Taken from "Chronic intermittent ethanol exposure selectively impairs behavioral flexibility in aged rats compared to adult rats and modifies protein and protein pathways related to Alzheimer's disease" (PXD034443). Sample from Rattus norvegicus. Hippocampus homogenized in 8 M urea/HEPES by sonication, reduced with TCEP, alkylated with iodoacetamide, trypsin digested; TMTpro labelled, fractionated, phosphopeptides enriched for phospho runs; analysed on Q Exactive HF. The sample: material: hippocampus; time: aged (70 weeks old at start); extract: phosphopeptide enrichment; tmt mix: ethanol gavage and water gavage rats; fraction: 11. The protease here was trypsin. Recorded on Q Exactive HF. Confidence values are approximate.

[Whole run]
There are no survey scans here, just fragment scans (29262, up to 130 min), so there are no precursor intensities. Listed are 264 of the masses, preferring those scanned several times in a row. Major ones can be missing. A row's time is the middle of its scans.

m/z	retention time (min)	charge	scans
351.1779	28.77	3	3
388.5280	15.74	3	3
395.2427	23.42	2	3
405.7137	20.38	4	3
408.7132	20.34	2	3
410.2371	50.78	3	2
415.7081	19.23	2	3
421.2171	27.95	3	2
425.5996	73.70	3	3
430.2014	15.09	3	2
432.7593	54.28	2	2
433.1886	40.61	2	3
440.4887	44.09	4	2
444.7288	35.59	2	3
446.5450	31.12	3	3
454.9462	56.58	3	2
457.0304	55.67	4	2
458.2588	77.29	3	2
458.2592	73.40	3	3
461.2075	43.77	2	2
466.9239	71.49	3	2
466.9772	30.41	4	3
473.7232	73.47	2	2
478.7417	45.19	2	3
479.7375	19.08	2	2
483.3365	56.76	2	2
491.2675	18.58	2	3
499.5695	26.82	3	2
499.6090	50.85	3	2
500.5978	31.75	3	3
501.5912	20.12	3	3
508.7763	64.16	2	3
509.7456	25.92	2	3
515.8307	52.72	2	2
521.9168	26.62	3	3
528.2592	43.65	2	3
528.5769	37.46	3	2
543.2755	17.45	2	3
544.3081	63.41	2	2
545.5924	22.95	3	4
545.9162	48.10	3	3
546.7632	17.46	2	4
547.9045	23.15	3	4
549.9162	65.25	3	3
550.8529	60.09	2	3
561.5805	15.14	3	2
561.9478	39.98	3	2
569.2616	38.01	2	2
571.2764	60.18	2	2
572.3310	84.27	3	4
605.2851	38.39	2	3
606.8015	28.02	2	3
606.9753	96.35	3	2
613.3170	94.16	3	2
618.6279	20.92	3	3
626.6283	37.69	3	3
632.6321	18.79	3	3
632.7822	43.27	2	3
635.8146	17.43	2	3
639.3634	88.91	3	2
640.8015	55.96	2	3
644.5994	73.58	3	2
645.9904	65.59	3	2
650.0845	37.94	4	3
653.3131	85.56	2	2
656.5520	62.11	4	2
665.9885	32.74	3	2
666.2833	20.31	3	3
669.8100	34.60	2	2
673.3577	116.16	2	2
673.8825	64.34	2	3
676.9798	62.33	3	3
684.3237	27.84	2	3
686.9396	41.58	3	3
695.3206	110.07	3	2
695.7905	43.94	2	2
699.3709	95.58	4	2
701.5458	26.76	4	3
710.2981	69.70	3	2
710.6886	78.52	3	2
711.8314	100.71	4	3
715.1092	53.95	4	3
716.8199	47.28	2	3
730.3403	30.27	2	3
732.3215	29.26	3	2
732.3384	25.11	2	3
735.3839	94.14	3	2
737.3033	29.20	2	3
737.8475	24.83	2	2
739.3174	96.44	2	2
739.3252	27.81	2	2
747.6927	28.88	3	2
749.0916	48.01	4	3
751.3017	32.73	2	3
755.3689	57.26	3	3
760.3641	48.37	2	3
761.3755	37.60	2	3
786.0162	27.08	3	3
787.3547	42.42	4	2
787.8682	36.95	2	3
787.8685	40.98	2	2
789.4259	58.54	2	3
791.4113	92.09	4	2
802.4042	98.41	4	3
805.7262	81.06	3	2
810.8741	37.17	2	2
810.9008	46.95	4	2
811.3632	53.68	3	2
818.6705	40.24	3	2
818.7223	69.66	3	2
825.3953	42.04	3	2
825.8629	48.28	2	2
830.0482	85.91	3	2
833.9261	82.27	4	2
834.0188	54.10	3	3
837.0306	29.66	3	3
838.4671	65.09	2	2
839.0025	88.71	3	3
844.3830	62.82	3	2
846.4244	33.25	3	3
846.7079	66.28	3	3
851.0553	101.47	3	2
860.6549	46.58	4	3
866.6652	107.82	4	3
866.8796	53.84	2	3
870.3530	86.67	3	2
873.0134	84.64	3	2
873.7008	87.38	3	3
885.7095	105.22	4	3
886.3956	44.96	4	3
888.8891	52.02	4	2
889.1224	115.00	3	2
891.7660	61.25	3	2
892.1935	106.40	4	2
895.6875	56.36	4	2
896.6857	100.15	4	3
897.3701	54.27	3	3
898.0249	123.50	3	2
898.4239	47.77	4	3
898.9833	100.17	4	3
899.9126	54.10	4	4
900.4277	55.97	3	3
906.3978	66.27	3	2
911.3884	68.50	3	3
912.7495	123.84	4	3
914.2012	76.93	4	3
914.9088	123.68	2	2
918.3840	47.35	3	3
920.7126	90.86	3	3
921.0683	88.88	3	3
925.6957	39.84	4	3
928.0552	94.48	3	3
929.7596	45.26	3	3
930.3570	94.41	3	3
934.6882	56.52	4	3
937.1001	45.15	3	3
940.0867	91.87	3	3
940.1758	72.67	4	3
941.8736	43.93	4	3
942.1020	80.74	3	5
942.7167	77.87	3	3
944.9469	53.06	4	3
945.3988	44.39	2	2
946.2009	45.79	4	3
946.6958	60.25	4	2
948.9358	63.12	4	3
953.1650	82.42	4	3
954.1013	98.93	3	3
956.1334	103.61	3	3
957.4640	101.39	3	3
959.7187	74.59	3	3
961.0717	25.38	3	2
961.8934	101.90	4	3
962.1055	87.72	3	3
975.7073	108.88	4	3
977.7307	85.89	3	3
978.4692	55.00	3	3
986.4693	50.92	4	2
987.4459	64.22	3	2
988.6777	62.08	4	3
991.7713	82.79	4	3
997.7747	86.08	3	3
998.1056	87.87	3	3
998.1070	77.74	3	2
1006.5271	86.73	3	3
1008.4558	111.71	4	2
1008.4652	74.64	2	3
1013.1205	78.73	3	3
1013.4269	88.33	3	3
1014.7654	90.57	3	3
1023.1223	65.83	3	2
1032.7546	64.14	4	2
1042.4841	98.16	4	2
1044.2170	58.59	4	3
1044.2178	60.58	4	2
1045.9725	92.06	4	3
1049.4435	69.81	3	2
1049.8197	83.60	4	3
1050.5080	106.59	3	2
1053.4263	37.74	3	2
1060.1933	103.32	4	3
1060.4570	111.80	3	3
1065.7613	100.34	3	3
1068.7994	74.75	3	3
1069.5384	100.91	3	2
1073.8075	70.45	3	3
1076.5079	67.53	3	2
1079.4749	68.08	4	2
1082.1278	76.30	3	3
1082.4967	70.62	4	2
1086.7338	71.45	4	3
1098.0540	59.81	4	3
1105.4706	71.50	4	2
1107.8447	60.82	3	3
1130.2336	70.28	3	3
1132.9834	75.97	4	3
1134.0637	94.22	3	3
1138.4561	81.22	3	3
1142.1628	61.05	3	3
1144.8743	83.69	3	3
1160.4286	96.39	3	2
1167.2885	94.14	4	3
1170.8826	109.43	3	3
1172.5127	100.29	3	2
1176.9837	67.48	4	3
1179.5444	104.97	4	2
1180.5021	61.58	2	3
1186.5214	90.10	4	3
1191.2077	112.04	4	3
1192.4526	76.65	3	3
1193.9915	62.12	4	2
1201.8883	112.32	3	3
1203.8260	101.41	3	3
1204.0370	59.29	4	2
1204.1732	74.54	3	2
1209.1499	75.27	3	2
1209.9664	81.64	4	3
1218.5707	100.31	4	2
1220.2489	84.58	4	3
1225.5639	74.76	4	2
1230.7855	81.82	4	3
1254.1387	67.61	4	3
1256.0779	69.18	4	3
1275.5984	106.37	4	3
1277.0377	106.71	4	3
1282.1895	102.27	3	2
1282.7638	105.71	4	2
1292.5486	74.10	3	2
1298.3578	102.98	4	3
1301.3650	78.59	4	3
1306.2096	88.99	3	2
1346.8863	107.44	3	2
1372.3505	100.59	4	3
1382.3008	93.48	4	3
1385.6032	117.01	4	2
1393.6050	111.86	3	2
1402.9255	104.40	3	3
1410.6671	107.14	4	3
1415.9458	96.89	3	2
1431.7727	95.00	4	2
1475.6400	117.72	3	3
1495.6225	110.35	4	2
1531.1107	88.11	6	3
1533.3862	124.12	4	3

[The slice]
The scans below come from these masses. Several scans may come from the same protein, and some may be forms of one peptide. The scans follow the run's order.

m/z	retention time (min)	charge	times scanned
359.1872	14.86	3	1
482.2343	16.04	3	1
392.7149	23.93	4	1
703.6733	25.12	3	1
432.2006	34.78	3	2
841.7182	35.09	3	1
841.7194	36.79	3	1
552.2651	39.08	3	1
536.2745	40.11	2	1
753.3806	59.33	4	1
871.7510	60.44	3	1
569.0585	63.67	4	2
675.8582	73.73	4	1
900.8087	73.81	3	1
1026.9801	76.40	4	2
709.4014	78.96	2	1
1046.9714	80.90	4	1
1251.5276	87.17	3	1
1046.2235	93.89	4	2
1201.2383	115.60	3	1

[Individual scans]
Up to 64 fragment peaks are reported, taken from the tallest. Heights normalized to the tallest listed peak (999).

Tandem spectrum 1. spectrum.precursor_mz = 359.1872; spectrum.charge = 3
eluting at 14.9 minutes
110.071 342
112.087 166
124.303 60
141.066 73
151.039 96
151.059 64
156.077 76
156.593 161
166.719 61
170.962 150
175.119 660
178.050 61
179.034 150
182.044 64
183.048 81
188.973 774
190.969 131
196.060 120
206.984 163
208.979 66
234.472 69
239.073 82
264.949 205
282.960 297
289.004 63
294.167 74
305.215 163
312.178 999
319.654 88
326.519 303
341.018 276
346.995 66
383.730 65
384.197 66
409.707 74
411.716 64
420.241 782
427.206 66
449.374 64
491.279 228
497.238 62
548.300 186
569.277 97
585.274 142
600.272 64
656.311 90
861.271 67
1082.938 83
Leading candidate: [TMTpro]-DAGTDHR
Estimated probability: 99%
Matched peaks: 110.071 imm. H | 112.087 imm. R-NH3 | 156.593 y2++ | 175.119 y1+ | 294.167 y2-H2O+ | 305.215 intact tag | 312.178 y2+ | 319.654 y6-H2O++ | 420.241 b1+ | 427.206 y3+ | 491.279 b2+ | 548.300 b3+ | 585.274 y5+ | 656.311 y6+

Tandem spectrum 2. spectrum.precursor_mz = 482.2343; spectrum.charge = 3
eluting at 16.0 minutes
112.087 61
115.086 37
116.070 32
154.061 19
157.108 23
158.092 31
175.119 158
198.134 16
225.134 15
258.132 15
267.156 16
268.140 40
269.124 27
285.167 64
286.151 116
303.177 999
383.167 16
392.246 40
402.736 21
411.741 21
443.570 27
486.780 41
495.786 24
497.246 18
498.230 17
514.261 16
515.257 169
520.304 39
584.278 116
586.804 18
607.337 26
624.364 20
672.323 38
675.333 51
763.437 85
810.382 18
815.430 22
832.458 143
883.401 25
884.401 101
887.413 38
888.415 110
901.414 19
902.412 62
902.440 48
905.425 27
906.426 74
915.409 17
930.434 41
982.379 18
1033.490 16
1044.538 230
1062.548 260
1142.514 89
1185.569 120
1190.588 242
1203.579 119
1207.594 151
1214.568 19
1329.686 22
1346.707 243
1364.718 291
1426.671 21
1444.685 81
Leading candidate: [TMTpro]-SQSRS[Phospho]PDQR
Estimated probability: 99%
Matched peaks: 112.087 imm. R-NH3 | 157.108 y1-H2O+ | 158.092 y1-NH3+ | 175.119 y1+ | 258.132 y4++ | 285.167 y2-H2O+ | 286.151 y2-NH3+ | 303.177 y2+ | 392.246 b1+ | 497.246 y4-H2O+ | 498.230 y4-NH3+ | 515.257 y4+ | 520.304 b2+ | 584.278 y5-H3PO4+ | 586.804 b8-H3PO4++ | 607.337 b3+ | 763.437 b4+ | 832.458 b5-H3PO4+ | 902.440 a5+ | 930.434 b5+ | 1044.538 b7-H3PO4+ | 1142.514 b7+ | 1444.685 parent+

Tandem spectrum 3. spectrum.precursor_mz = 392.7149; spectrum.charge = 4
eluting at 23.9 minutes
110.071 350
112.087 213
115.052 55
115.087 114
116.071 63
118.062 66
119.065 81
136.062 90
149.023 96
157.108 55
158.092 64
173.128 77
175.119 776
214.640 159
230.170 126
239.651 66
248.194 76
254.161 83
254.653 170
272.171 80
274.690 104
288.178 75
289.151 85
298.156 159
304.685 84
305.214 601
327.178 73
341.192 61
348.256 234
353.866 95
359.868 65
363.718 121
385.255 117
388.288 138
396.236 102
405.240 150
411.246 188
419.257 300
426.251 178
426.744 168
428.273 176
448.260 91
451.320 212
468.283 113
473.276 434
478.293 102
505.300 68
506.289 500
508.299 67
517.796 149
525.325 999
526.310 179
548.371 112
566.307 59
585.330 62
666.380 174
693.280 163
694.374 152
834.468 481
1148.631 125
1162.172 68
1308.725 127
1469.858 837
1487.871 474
Leading candidate: [TMTpro]-NSISRT[Phospho]PPRR
Estimated probability: 98%
Matched peaks: 112.087 imm. R-NH3 | 157.108 y1-H2O+ | 158.092 y1-NH3+ | 175.119 y1+ | 214.640 y3++ | 254.653 y4-NH3++ | 304.685 y5-H3PO4++ | 305.214 intact tag | 411.246 y3-NH3+ | 419.257 b1+ | 426.251 y7-H3PO4++ | 428.273 y3+ | 473.276 b6-H3PO4++ | 478.293 a2+ | 506.289 b2+ | 508.299 y4-NH3+ | 525.325 y4+ | 526.310 y9-H3PO4++

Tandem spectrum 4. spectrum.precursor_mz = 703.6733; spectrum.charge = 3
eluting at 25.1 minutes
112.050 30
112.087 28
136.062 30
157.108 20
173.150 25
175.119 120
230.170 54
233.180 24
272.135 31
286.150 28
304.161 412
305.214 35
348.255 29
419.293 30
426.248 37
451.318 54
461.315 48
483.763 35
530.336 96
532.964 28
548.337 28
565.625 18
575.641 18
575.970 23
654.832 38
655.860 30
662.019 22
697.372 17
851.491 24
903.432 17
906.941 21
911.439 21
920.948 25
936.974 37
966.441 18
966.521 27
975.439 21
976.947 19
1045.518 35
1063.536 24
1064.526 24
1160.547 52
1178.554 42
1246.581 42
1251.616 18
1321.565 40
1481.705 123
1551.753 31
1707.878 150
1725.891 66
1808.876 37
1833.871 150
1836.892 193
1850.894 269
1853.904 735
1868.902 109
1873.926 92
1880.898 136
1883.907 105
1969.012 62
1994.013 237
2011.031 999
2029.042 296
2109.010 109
Leading candidate: [TMTpro]-RS[Phospho]PSSEDDK[TMTpro]DER
Estimated probability: 85%
Other contenders: [TMTpro]-RSPS[Phospho]SEDDK[TMTpro]DER [5%]; [TMTpro]-RSPSS[Phospho]EDDK[TMTpro]DER [5%]
The fragments leave the site open.
Matched peaks for the leading candidate: 112.087 imm. R-NH3 | 157.108 y1-H2O+ | 175.119 y1+ | 286.150 y2-H2O+ | 304.161 y2+ | 305.214 intact tag | 426.248 y4++ | 461.315 b1+ | 483.763 y5++ | 530.336 b2-H3PO4+ | 697.372 a3+ | 851.491 y4+ | 903.432 b10++ | 966.521 y5+ | 1045.518 b7-H3PO4+ | 1063.536 y6-H2O+ | 1064.526 y6-NH3+ | 1160.547 b8-H3PO4+ | 1481.705 y10+ | 1707.878 b10-H3PO4+ | 2109.010 parent+

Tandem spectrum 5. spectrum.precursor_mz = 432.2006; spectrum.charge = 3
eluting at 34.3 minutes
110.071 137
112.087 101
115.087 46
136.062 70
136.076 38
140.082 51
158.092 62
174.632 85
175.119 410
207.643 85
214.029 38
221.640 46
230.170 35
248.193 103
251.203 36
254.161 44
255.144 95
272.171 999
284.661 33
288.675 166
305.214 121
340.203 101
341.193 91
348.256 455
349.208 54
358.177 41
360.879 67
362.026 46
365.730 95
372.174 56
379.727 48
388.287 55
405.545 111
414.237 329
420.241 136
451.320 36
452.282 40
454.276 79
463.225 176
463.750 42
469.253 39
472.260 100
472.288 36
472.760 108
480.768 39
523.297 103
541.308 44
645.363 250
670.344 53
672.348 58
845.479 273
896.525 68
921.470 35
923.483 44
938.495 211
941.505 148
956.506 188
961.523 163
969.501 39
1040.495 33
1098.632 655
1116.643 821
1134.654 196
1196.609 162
Leading candidate: [TMTpro]-DRS[Phospho]LS[Phospho]PR
Estimated probability: 99%
Matched peaks: 112.087 imm. R-NH3 | 158.092 y1-NH3+ | 175.119 y1+ | 254.161 y2-H2O+ | 255.144 y2-NH3+ | 272.171 y2+ | 288.675 b2++ | 305.214 intact tag | 341.193 y3-H3PO4+ | 372.174 b3++ | 379.727 b4-H3PO4++ | 420.241 b1+ | 454.276 y4-H3PO4+ | 463.225 b5-H3PO4++ | 645.363 b3-H3PO4+

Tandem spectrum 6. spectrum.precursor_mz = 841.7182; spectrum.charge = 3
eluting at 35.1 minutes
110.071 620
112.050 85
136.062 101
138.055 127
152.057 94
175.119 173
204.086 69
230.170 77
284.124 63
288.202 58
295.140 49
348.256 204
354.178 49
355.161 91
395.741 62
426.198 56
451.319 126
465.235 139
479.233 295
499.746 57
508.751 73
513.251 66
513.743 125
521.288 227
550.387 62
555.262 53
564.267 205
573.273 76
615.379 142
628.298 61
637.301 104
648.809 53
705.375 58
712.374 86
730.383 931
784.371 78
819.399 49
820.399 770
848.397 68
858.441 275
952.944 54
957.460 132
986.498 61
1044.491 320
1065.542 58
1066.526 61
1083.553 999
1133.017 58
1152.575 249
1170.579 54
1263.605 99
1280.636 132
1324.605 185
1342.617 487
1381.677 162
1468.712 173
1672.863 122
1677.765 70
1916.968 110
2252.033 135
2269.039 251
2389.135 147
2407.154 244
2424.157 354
Leading candidate: [TMTpro]-SEPSDHSTQS[Phospho]PQQPSNGSLR
Estimated probability: 90%
Other contenders: [TMTpro]-SEPSDHST[Phospho]QSPQQPSNGSLR [10%]
The fragments leave the site open.
Matched peaks for the leading candidate: 110.071 imm. H | 175.119 y1+ | 288.202 y2+ | 354.178 int. PQQ | 479.233 b6++ | 513.743 b7-H2O++ | 521.288 b2+ | 564.267 b8-H2O++ | 573.273 b8++ | 628.298 b9-H2O++ | 637.301 b9++ | 705.375 b4+ | 712.374 y7-H2O+ | 730.383 y7+ | 784.371 b12-H3PO4++ | 820.399 b5+ | 848.397 b13-H3PO4++ | 858.441 y8+ | 952.944 y18-H3PO4++ | 957.460 b6+ | 986.498 y9+ | 1044.491 b7+ | 1065.542 y10-H2O+ | 1066.526 y10-NH3+ | 1083.553 y10+ | 1152.575 y11-H3PO4+ | 1280.636 y12-H3PO4+ | 1342.617 b10-H3PO4+ | 1381.677 y13-H3PO4+ | 1468.712 y14-H3PO4+

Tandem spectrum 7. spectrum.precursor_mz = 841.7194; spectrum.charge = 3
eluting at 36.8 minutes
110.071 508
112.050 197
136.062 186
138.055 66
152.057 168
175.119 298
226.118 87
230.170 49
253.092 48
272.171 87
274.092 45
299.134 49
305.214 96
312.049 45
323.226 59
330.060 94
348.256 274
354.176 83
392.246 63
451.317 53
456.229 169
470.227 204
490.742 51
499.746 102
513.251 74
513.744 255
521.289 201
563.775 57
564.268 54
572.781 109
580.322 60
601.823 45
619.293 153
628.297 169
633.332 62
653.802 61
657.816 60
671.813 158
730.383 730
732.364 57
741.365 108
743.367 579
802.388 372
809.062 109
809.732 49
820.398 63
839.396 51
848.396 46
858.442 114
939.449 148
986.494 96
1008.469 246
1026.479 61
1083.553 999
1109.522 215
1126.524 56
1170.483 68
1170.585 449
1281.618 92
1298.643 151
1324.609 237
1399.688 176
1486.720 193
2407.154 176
Same precursor as scan 6, but 2 min later. A modification may sit on another residue here, which would move the fragments between the two sites. Shared peaks include scan 6's b2+, y1+, y7+, y8+, y9+ and y10+.
Leading candidate: [TMTpro]-SEPS[Phospho]DHSTQSPQQPSNGSLR
Estimated probability: 98%
Matched peaks: 110.071 imm. H | 175.119 y1+ | 226.118 int. PQ | 253.092 int. DH | 299.134 int. PSN | 305.214 intact tag | 354.176 int. PQQ | 392.246 b1+ | 470.227 b6-H3PO4++ | 513.744 b7-H3PO4++ | 521.289 b2+ | 564.268 b8-H3PO4++ | 628.297 b9-H3PO4++ | 633.332 y6+ | 671.813 b10-H3PO4++ | 730.383 y7+ | 802.388 b5-H3PO4+ | 809.062 parent-H3PO4+++ | 848.396 b13-H3PO4++ | 858.442 y8+ | 939.449 b6-H3PO4+ | 986.494 y9+ | 1026.479 b7-H3PO4+ | 1083.553 y10+ | 1170.585 y11+ | 1281.618 y12-NH3+ | 1298.643 y12+ | 1399.688 y13+ | 1486.720 y14+

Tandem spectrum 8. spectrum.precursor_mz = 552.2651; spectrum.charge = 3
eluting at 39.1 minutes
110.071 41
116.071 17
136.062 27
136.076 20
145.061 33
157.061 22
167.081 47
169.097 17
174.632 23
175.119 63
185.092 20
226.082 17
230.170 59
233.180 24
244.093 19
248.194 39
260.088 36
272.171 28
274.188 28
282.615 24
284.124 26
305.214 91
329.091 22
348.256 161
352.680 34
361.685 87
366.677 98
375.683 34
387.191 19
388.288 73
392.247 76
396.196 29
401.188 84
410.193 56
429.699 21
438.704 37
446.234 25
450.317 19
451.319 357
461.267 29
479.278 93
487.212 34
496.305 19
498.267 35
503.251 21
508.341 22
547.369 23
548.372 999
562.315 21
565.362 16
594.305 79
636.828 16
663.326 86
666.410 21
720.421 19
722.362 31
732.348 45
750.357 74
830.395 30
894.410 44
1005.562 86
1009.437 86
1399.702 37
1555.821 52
Leading candidate: [TMTpro]-SSDS[Phospho]SSGDPK[TMTpro]
Estimated probability: 80%
Other contenders: [TMTpro]-SSDSS[Phospho]SGDPK[TMTpro] [15%]
The fragments leave the site open.
Matched peaks for the leading candidate: 145.061 int. SG | 260.088 int. SGD | 305.214 intact tag | 392.247 b1+ | 451.319 y1+ | 461.267 b2-H2O+ | 479.278 b2+ | 548.372 y2+ | 594.305 b3+ | 663.326 b4-H3PO4+ | 720.421 y4+ | 750.357 b5-H3PO4+ | 894.410 b7-H3PO4+ | 1009.437 b8-H3PO4+

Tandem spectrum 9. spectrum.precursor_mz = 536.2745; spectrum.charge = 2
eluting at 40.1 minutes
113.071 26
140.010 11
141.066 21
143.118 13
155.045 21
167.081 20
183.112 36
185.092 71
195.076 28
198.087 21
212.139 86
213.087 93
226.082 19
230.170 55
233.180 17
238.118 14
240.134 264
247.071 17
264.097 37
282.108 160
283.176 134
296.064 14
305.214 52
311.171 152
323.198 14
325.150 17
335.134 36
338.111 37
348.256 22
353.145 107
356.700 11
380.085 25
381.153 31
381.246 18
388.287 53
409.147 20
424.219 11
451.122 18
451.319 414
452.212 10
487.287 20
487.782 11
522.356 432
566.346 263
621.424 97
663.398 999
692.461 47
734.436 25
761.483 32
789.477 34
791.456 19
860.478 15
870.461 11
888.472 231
Leading candidate: [Acetyl]-TS[Phospho]AAPAK[TMTpro]
Estimated probability: 20%
Other contenders: [Acetyl]-T[Phospho]SAAPAK[TMTpro] [5%]; other [75%]
The fragments leave the site open.
Matched peaks for the leading candidate: 213.087 b2-H3PO4+ | 240.134 int. AAP | 305.214 intact tag | 311.171 int. AAPA | 381.246 y5++ | 451.319 y1+ | 452.212 b5-H3PO4+ | 487.287 parent-H3PO4++ | 522.356 y2+ | 761.483 y5+

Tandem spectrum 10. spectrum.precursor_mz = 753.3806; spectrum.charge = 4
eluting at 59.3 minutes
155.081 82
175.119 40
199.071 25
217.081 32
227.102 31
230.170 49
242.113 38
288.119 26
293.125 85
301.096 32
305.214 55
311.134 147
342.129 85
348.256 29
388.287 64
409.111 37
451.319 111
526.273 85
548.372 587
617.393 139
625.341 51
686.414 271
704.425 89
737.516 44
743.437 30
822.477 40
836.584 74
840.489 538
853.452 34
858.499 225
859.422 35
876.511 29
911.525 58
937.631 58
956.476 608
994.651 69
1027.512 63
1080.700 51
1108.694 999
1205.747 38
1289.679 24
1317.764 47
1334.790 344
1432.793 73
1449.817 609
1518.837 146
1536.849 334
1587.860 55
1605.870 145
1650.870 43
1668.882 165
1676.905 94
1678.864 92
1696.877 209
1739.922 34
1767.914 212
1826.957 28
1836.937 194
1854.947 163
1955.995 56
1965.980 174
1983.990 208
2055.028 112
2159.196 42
Leading candidate: [TMTpro]-K[TMTpro]VTGNPEDSC[Carbamidomethyl]ASEAPGSS[Phospho]PK[TMTpro]
Estimated probability: 95%
Matched peaks: 155.081 int. PG | 199.071 int. SE-H2O | 217.081 int. SE | 227.102 int. PE | 242.113 int. PGS | 288.119 int. ASE | 305.214 intact tag | 342.129 int. PED | 409.111 int. PGSS[Phospho] | 451.319 y1+ | 548.372 y2+ | 617.393 y3-H3PO4+ | 704.425 y4-H3PO4+ | 737.516 b1+ | 836.584 b2+ | 858.499 y6-H3PO4+ | 859.422 y5+ | 937.631 b3+ | 956.476 y6+ | 994.651 b4+ | 1027.512 y7+ | 1080.700 a5+ | 1108.694 b5+ | 1205.747 b6+ | 1317.764 b7-NH3+ | 1334.790 b7+ | 1432.793 b8-NH3+ | 1449.817 b8+ | 1518.837 b9-H2O+ | 1536.849 b9+ | 1668.882 a10+ | 1678.864 b10-H2O+ | 1696.877 b10+ | 1739.922 a11+ | 1767.914 b11+ | 1826.957 a12+ | 1836.937 b12-H2O+ | 1854.947 b12+ | 1955.995 a13+ | 1965.980 b13-H2O+ | 1983.990 b13+ | 2055.028 b14+

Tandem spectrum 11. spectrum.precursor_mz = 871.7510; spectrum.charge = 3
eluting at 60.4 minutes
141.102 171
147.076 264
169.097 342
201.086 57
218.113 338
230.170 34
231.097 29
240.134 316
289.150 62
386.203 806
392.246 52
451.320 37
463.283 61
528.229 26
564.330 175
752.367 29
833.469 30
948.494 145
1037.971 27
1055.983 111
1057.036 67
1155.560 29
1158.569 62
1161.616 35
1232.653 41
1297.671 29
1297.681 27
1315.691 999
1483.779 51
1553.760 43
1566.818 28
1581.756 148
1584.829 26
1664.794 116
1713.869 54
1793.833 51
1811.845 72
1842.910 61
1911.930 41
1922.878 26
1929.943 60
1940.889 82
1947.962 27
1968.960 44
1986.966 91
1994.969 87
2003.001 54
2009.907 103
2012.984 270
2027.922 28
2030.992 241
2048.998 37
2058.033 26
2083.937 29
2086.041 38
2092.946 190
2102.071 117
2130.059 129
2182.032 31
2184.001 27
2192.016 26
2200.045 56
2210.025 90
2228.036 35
Leading candidate: [TMTpro]-SATPATDGRAT[Phospho]PATEESTVPAAQ
Estimated probability: 99%
Matched peaks: 141.102 int. PA-CO | 147.076 y1+ | 169.097 int. PA | 201.086 y2-NH3+ | 218.113 y2+ | 231.097 int. TE | 240.134 int. PAA | 289.150 y3+ | 386.203 y4+ | 392.246 b1+ | 463.283 b2+ | 528.229 int. PATEE | 564.330 b3+ | 833.469 b6+ | 948.494 b7+ | 1055.983 b18-H2O++ | 1161.616 b9+ | 1232.653 b10+ | 1315.691 b11-H3PO4+ | 1483.779 b13-H3PO4+ | 1553.760 a13+ | 1581.756 b13+ | 1584.829 b14-H3PO4+ | 1664.794 b14-H2O+ | 1713.869 b15-H3PO4+ | 1793.833 b15-H2O+ | 1811.845 b15+ | 1842.910 b16-H3PO4+ | 1922.878 b16-H2O+ | 1929.943 b17-H3PO4+ | 1940.889 b16+ | 2009.907 b17-H2O+ | 2027.922 b17+ | 2030.992 b18-H3PO4+ | 2130.059 b19-H3PO4+ | 2200.045 a19+ | 2210.025 b19-H2O+ | 2228.036 b19+

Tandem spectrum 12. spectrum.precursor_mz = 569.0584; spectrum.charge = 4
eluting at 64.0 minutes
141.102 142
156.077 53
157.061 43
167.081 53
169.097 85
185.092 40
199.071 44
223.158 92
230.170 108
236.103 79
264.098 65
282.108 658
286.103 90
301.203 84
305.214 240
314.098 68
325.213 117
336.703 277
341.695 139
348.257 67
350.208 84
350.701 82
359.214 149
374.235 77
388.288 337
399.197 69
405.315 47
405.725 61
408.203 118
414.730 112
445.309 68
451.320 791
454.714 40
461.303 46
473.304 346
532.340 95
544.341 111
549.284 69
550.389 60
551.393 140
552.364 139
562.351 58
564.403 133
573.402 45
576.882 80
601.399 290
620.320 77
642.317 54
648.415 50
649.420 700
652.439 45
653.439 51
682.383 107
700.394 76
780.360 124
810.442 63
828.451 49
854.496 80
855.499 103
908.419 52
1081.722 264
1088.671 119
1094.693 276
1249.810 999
Leading candidate: [TMTpro]-S[Phospho]VAS[Phospho]SQPAK[TMTpro]PTK[TMTpro]
Estimated probability: 50%
Other contenders: [TMTpro]-S[Phospho]VASS[Phospho]QPAK[TMTpro]PTK[TMTpro] [45%]
The fragments leave the site open.
Matched peaks for the leading candidate: 305.214 intact tag | 325.213 y3++ | 451.320 y1+ | 473.304 b2-H3PO4+ | 544.341 b3-H3PO4+ | 552.364 y2+ | 576.882 y5++ | 601.399 int. PAK[TMTpro] | 642.317 b3+ | 649.420 y3+ | 1081.722 y4+ | 1249.810 y6+

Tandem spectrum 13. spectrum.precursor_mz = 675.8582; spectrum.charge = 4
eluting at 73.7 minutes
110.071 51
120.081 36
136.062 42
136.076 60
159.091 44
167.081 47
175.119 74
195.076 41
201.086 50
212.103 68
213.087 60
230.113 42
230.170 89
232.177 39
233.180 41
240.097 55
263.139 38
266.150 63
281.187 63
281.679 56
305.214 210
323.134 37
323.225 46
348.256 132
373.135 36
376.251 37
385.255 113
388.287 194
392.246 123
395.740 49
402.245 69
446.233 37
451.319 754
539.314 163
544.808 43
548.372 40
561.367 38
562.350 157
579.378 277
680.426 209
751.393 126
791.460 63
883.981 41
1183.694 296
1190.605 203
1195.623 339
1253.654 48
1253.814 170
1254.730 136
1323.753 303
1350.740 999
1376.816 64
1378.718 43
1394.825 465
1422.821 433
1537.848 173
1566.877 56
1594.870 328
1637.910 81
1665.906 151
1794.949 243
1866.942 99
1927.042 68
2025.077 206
Leading candidate: [TMTpro]-SFPDK[TMTpro]AS[Phospho]VN[Deamidated]GAEQTQK[TMTpro]
Estimated probability: 90%
Matched peaks: 120.081 imm. F | 201.086 int. AE | 212.103 int. QT-H2O | 213.087 int. PD | 230.113 int. QT | 281.679 y2-NH3++ | 305.214 intact tag | 373.135 int. N[Deamidated]GAE | 392.246 b1+ | 395.740 y4-H2O++ | 451.319 y1+ | 539.314 b2+ | 561.367 y2-H2O+ | 562.350 y2-NH3+ | 579.378 y2+ | 680.426 y3+ | 751.393 b4+ | 791.460 y4-NH3+ | 1183.694 b5+ | 1254.730 b6+ | 1323.753 b7-H3PO4+ | 1422.821 b8-H3PO4+ | 1537.848 b9-H3PO4+ | 1594.870 b10-H3PO4+ | 1665.906 b11-H3PO4+ | 1794.949 b12-H3PO4+

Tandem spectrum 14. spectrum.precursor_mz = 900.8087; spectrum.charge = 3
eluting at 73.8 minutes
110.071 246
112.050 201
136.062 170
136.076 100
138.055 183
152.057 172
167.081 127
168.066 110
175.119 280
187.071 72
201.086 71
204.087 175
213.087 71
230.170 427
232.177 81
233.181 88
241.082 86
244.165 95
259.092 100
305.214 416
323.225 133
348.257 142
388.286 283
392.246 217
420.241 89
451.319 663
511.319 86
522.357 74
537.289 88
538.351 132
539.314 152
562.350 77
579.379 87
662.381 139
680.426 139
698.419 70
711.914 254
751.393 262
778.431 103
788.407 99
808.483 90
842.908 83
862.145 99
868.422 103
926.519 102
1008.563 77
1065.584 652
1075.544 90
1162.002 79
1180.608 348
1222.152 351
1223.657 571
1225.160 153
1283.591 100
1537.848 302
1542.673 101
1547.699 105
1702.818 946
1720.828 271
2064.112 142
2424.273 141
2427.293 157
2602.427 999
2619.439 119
The same neutral mass as scan 13, in a different charge state and at about the same time. Recurring here: scan 13's b1+, b2+, b4+, y1+, y2+ and y3+.
Leading candidate: [TMTpro]-SFPDK[TMTpro]AS[Phospho]VN[Deamidated]GAEQTQK[TMTpro]
Estimated probability: 90%
Matched peaks: 305.214 intact tag | 392.246 b1+ | 451.319 y1+ | 511.319 a2+ | 539.314 b2+ | 562.350 y2-NH3+ | 579.379 y2+ | 662.381 b7-H3PO4++ | 680.426 y3+ | 711.914 b8-H3PO4++ | 751.393 b4+ | 808.483 y4+ | 926.519 y12-H3PO4++ | 1008.563 y6+ | 1065.584 y7+ | 1180.608 y8+ | 1537.848 b9-H3PO4+ | 2064.112 y14-H3PO4+

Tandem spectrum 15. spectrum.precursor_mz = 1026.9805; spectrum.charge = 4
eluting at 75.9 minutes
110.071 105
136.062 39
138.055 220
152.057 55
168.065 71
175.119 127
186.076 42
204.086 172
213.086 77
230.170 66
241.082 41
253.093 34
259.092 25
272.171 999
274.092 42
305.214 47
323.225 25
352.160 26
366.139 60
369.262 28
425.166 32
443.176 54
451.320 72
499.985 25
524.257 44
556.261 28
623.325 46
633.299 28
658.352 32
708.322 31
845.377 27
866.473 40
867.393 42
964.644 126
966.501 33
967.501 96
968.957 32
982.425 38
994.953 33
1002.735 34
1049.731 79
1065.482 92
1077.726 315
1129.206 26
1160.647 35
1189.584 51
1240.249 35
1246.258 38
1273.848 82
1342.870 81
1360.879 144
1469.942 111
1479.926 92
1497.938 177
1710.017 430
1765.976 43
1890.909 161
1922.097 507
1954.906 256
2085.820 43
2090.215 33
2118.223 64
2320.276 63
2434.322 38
Leading candidate: [TMTpro]-K[TMTpro]VQIPVSHPDPDPVSDNEDDS[Phospho]YDEDVHDPR
Estimated probability: 95%
Matched peaks: 110.071 imm. H | 175.119 y1+ | 213.086 int. PD | 253.093 int. HD | 272.171 y2+ | 305.214 intact tag | 352.160 int. DVH | 369.262 b1++ | 425.166 int. PDPD | 499.985 b8+++ | 524.257 y4+ | 623.325 y5+ | 633.299 int. PVSHPD | 867.393 y7+ | 964.644 b3+ | 982.425 y8+ | 1049.731 a4+ | 1077.726 b4+ | 1160.647 b16++ | 1240.249 b27+++ | 1273.848 b6+ | 1342.870 b7-H2O+ | 1360.879 b7+ | 1469.942 a8+ | 1479.926 b8-H2O+ | 1497.938 b8+ | 1710.017 b10+ | 1922.097 b12+ | 2085.820 y18-H3PO4+ | 2090.215 a14+ | 2118.223 b14+ | 2320.276 b16+ | 2434.322 b17+

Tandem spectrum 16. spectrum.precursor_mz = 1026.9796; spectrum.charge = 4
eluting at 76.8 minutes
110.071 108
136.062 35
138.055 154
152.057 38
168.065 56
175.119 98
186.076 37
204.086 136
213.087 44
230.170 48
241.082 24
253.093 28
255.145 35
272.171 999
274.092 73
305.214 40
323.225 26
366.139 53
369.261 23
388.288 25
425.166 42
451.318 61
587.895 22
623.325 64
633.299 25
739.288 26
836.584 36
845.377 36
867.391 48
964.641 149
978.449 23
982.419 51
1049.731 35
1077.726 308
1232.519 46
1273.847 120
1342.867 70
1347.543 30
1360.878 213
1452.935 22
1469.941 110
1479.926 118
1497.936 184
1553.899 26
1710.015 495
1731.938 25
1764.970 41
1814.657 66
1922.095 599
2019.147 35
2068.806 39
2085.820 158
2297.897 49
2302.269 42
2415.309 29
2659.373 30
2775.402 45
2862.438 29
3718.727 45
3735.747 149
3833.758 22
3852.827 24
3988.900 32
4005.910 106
The same precursor as scan 15. A modification may sit on another residue here, which would move the fragments between the two sites. Shared peaks include that scan's b8+, b10+, b12+, y1+, y2+, y5+, y7+ and y8+.
Leading candidate: [TMTpro]-K[TMTpro]VQIPVSHPDPDPVS[Phospho]DNEDDSYDEDVHDPR
Estimated probability: 99%
Matched peaks: 110.071 imm. H | 175.119 y1+ | 213.087 int. PD | 253.093 int. HD | 255.145 y2-NH3+ | 272.171 y2+ | 305.214 intact tag | 369.261 b1++ | 425.166 int. PDPD | 587.895 b5++ | 623.325 y5+ | 633.299 int. PVSHPD | 836.584 b2+ | 867.391 y7+ | 964.641 b3+ | 982.419 y8+ | 1049.731 a4+ | 1077.726 b4+ | 1232.519 y10+ | 1273.847 b6+ | 1342.867 b7-H2O+ | 1347.543 y11+ | 1360.878 b7+ | 1469.941 a8+ | 1479.926 b8-H2O+ | 1497.936 b8+ | 1710.015 b10+ | 1922.095 b12+ | 2019.147 b13+ | 2085.820 y18-H3PO4+ | 2297.897 y20-H3PO4+ | 2302.269 b16-H3PO4+ | 2775.402 b20-H3PO4+ | 2862.438 b21-H3PO4+ | 3718.727 b27+ | 3735.747 b28-H3PO4+

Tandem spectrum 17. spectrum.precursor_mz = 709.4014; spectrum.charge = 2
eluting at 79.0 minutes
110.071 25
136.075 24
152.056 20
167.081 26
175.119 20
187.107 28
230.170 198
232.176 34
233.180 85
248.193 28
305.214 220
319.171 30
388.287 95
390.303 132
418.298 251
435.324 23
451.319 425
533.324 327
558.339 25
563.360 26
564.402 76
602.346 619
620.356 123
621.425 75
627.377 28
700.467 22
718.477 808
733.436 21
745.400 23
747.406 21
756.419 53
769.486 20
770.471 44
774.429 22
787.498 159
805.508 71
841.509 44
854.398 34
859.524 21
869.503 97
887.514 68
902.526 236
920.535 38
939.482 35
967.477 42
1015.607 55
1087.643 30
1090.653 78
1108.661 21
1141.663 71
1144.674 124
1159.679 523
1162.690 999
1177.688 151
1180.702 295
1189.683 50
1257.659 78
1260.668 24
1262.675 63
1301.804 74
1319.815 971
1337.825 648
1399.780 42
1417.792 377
Leading candidate: [TMTpro]-IDS[Phospho]PGLK[TMTpro]
Estimated probability: 99%
Matched peaks: 305.214 intact tag | 390.303 a1+ | 418.298 b1+ | 451.319 y1+ | 533.324 b2+ | 564.402 y2+ | 602.346 b3-H3PO4+ | 621.425 y3+ | 700.467 y4-H2O+ | 718.477 y4+ | 756.419 b5-H3PO4+ | 787.498 y5-H3PO4+ | 854.398 b5+ | 869.503 b6-H3PO4+ | 902.526 y6-H3PO4+ | 939.482 a6+ | 967.477 b6+ | 1417.792 parent+

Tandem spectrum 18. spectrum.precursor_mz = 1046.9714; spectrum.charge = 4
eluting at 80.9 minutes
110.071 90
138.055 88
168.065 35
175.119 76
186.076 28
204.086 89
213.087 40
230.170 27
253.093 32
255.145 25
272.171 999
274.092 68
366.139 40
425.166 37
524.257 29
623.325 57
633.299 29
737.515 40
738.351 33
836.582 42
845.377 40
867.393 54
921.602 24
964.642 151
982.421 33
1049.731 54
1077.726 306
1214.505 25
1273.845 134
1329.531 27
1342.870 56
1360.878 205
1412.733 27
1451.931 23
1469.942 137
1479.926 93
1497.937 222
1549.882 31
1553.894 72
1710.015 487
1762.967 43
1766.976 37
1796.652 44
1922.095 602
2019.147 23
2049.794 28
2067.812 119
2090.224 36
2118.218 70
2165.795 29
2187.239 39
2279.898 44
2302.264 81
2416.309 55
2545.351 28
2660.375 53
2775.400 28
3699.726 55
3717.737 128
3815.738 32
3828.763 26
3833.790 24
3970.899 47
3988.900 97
Relative to scan 15, the neutral mass is about 79.96 Da heavier. Shared peaks include scan 15's b12+, b14+, y1+, y2+, y4+, y5+, y7+ and y8+.
Leading candidate: [TMTpro]-K[TMTpro]VQIPVSHPDPDPVS[Phospho]DNEDDS[Phospho]YDEDVHDPR
Estimated probability: 99%
Matched peaks: 110.071 imm. H | 175.119 y1+ | 213.087 int. PD | 253.093 int. HD | 255.145 y2-NH3+ | 272.171 y2+ | 425.166 int. PDPD | 524.257 y4+ | 623.325 y5+ | 633.299 int. PVSHPD | 737.515 b1+ | 738.351 y6+ | 836.582 b2+ | 867.393 y7+ | 964.642 b3+ | 982.421 y8+ | 1049.731 a4+ | 1077.726 b4+ | 1214.505 y10-H3PO4+ | 1273.845 b6+ | 1329.531 y11-H3PO4+ | 1342.870 b7-H2O+ | 1360.878 b7+ | 1469.942 a8+ | 1479.926 b8-H2O+ | 1497.937 b8+ | 1710.015 b10+ | 1922.095 b12+ | 2019.147 b13+ | 2090.224 a14+ | 2118.218 b14+ | 2165.795 y18-H3PO4+ | 2187.239 b15-H3PO4+ | 2302.264 b16-H3PO4+ | 2416.309 b17-H3PO4+ | 2545.351 b18-H3PO4+ | 2660.375 b19-H3PO4+ | 2775.400 b20-H3PO4+ | 3815.738 b28-H3PO4+

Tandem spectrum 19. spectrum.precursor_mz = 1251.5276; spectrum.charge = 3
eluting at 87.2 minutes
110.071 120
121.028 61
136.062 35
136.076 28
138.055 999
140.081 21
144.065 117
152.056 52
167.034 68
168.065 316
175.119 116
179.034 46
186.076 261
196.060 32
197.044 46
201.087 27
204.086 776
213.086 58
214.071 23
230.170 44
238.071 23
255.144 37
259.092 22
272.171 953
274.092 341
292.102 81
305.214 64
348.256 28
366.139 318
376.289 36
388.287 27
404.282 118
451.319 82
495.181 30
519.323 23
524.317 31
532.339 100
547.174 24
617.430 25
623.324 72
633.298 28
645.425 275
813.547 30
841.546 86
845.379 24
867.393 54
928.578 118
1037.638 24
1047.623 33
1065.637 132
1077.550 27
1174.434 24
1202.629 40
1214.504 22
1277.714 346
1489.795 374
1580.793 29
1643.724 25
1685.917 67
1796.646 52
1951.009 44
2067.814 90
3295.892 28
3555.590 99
Relative to scan 16, this peptide measures about 352.33 Da lighter. Shared peaks include that scan's y1+, y2+, y5+ and y7+.
Leading candidate: [TMTpro]-VQIPVSHPDPDPVS[Phospho]DNEDDS[Phospho]YDEDVHDPR
Estimated probability: 95%
Matched peaks: 110.071 imm. H | 136.076 imm. Y | 175.119 y1+ | 213.086 int. PD | 255.144 y2-NH3+ | 272.171 y2+ | 305.214 intact tag | 376.289 a1+ | 404.282 b1+ | 524.317 b7-H2O++ | 532.339 b2+ | 617.430 a3+ | 623.324 y5+ | 633.298 int. PVSHPD | 645.425 b3+ | 813.547 a5+ | 841.546 b5+ | 867.393 y7+ | 928.578 b6+ | 1037.638 a7+ | 1047.623 b7-H2O+ | 1065.637 b7+ | 1214.504 y10-H3PO4+ | 1277.714 b9+ | 1489.795 b11+ | 1685.917 b13+

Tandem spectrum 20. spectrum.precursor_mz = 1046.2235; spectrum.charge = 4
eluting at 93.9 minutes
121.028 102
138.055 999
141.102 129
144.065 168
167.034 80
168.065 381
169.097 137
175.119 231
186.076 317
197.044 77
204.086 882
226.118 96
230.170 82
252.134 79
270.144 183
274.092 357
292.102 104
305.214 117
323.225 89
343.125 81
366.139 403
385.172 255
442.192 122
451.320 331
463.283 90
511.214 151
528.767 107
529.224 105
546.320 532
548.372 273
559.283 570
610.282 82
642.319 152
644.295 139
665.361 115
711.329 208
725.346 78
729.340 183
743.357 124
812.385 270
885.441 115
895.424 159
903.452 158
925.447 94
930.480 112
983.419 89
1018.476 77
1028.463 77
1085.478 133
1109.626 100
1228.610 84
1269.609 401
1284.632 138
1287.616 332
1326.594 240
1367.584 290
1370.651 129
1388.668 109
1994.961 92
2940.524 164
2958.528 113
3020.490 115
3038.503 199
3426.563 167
Leading candidate: [TMTpro]-SAT[Phospho]PATDGSATPATDGSVTPATDGSITPATDGSVT[Phospho]PATDR
Estimated probability: 60%
Other contenders: [TMTpro]-SAT[Phospho]PATDGSATPATDGSVTPATDGSITPAT[Phospho]DGSVTPATDR [10%]; [TMTpro]-SAT[Phospho]PATDGSAT[Phospho]PATDGSVTPATDGSITPATDGSVTPATDR [5%]; [TMTpro]-SAT[Phospho]PATDGS[Phospho]ATPATDGSVTPATDGSITPATDGSVTPATDR [5%]; other [20%]
The fragments leave the site open.
Matched peaks for the leading candidate: 175.119 y1+ | 252.134 int. PAT-H2O | 270.144 int. PAT | 305.214 intact tag | 385.172 int. PATD | 442.192 int. PATDG | 463.283 b2+ | 529.224 int. PATDGS | 546.320 b3-H3PO4+ | 559.283 y5+ | 642.319 y6-H3PO4+ | 644.295 b3+ | 812.385 b5+ | 885.441 y9-H3PO4+ | 895.424 b6-H2O+ | 930.480 b7-H3PO4+ | 983.419 y9+ | 1028.463 b7+ | 1085.478 b8+ | 1269.609 y13-H3PO4+ | 1326.594 b11-H2O+ | 1367.584 y13+ | 1370.651 y14-H3PO4+

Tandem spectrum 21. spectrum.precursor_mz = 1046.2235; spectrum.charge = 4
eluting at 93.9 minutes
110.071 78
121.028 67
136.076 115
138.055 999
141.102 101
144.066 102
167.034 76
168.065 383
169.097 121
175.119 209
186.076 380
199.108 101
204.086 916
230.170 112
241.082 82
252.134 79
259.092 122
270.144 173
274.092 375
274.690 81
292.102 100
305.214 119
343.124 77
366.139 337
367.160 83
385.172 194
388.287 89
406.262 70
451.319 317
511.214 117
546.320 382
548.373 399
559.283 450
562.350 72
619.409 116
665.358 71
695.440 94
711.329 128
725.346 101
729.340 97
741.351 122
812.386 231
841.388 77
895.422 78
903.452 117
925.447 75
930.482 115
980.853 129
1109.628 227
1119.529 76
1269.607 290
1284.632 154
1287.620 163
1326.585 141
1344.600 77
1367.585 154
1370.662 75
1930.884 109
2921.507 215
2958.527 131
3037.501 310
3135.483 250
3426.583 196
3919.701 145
Leading candidate: [TMTpro]-SAT[Phospho]PATDGSATPATDGSVTPATDGSIT[Phospho]PATDGSVTPATDR
Estimated probability: 55%
Other contenders: [TMTpro]-SAT[Phospho]PATDGSATPATDGSVTPATDGSITPAT[Phospho]DGSVTPATDR [5%]; [TMTpro]-S[Phospho]ATPATDGSATPATDGSVTPATDGSIT[Phospho]PATDGSVTPATDR [5%]; [TMTpro]-SAT[Phospho]PATDGSATPATDGSVT[Phospho]PATDGSITPATDGSVTPATDR [5%]; other [30%]
The fragments leave the site open.
Matched peaks for the leading candidate: 175.119 y1+ | 252.134 int. PAT-H2O | 270.144 int. PAT | 305.214 intact tag | 385.172 int. PATD | 546.320 b3-H3PO4+ | 559.283 y5+ | 741.351 b4+ | 812.386 b5+ | 895.422 b6-H2O+ | 903.452 y9+ | 930.482 b7-H3PO4+ | 1119.529 y11+ | 1269.607 y13-H2O+ | 1287.620 y13+ | 1326.585 b11-H2O+ | 1344.600 b11+ | 1370.662 y14-H3PO4+

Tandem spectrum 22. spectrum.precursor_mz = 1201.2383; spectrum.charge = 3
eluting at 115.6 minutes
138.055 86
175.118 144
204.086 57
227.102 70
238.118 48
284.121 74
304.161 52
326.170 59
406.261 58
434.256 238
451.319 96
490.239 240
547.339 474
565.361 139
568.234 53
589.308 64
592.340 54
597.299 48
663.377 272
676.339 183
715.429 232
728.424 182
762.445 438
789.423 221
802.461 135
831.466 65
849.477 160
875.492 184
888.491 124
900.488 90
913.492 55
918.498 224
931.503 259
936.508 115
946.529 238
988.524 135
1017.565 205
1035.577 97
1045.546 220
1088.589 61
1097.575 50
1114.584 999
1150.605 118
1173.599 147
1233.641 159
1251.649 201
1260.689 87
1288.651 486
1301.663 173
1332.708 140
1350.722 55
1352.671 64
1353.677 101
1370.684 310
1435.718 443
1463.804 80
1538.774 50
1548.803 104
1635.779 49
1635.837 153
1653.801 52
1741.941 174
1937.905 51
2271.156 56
Leading candidate: [TMTpro]-ELPASEGGAGQS[Phospho]PADSGASLFSSPEVLSVWER
Estimated probability: 95%
Other contenders: [TMTpro]-ELPASEGGAGQSPADS[Phospho]GASLFSSPEVLSVWER [5%]
The fragments leave the site open.
Matched peaks for the leading candidate: 175.118 y1+ | 227.102 int. PE | 284.121 int. PAD | 304.161 y2+ | 326.170 int. PEV | 406.261 a1+ | 434.256 b1+ | 490.239 y3+ | 547.339 b2+ | 589.308 y4+ | 676.339 y5+ | 715.429 b4+ | 789.423 y6+ | 802.461 b5+ | 888.491 y7+ | 913.492 b6-H2O+ | 931.503 b6+ | 988.524 b7+ | 1045.546 b8+ | 1114.584 y9+ | 1173.599 b10+ | 1288.651 y11+ | 1301.663 b11+ | 1370.684 b12-H3PO4+ | 1435.718 y12+ | 1538.774 b14-H3PO4+ | 1548.803 y13+ | 1635.837 y14+ | 1653.801 b15-H3PO4+

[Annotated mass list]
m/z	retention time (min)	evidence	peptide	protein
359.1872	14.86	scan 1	[TMTpro]-DAGTDHR	Tjp1
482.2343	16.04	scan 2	[TMTpro]-SQSRS[Phospho]PDQR	Tjp1
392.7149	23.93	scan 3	[TMTpro]-NSISRT[Phospho]PPRR	Katnb1
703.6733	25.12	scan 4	[TMTpro]-RS[Phospho]PSSEDDK[TMTpro]DER (site uncertain)	Katnb1
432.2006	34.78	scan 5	[TMTpro]-DRS[Phospho]LS[Phospho]PR	Tjp1 (or a close relative)
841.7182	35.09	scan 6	[TMTpro]-SEPSDHSTQS[Phospho]PQQPSNGSLR (site uncertain)	Tjp1
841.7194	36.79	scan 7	[TMTpro]-SEPS[Phospho]DHSTQSPQQPSNGSLR	Tjp1
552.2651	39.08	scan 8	[TMTpro]-SSDS[Phospho]SSGDPK[TMTpro] (site uncertain)	Tjp1
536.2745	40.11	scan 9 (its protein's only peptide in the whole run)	[Acetyl]-TS[Phospho]AAPAK[TMTpro] (only a guess)	Tjap1, if the peptide is right (rests on one peptide)
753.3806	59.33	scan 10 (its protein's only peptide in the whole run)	[TMTpro]-K[TMTpro]VTGNPEDSC[Carbamidomethyl]ASEAPGSS[Phospho]PK[TMTpro]	Cys1 (rests on one peptide)
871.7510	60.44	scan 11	[TMTpro]-SATPATDGRAT[Phospho]PATEESTVPAAQ	Camkv
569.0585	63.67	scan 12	[TMTpro]-S[Phospho]VAS[Phospho]SQPAK[TMTpro]PTK[TMTpro] (site uncertain)	Tjp1
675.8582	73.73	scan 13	[TMTpro]-SFPDK[TMTpro]AS[Phospho]VN[Deamidated]GAEQTQK[TMTpro]	Tjp1
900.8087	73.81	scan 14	[TMTpro]-SFPDK[TMTpro]AS[Phospho]VN[Deamidated]GAEQTQK[TMTpro]	Tjp1
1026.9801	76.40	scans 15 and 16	[TMTpro]-K[TMTpro]VQIPVSHPDPDPVS[Phospho]DNEDDSYDEDVHDPR	Tjp1
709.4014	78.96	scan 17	[TMTpro]-IDS[Phospho]PGLK[TMTpro]	Tjp1
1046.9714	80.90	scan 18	[TMTpro]-K[TMTpro]VQIPVSHPDPDPVS[Phospho]DNEDDS[Phospho]YDEDVHDPR	Tjp1
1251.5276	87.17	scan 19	[TMTpro]-VQIPVSHPDPDPVS[Phospho]DNEDDS[Phospho]YDEDVHDPR	Tjp1
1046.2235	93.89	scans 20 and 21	[TMTpro]-SAT[Phospho]PATDGSATPATDGSVTPATDGSITPATDGSVT[Phospho]PATDR (site uncertain)	Camkv
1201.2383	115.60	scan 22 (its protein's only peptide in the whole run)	[TMTpro]-ELPASEGGAGQS[Phospho]PADSGASLFSSPEVLSVWER (site uncertain)	Rab11fip5 (rests on one peptide)

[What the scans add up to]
- Scans 1, 2, 5, 6, 7, 8, 12, 13, 14, 15, 16, 17, 18 and 19: 10 peptides of Tight junction protein ZO-1 (Tjp1, A0A0G2K2P5). These scans cover residues 111-140, 164-170, 175-186, 311-339, 678-684, 910-916, 1500-1515 and 1729-1738 of its 1765 residues. 1 of the peptides could also come from a close relative.
- Scans 3 and 4: 2 peptides of Katanin p80 WD40 repeat-containing subunit B1 (Katnb1, A0A0G2JX20). These scans cover residues 359-370 and 390-399 of its 659 residues.
- Scans 11 and 20: 2 peptides of CaM kinase-like vesicle-associated protein (Camkv, Q63092). These scans cover residues 388-450 of its 504 residues. Scan 21 may belong here too.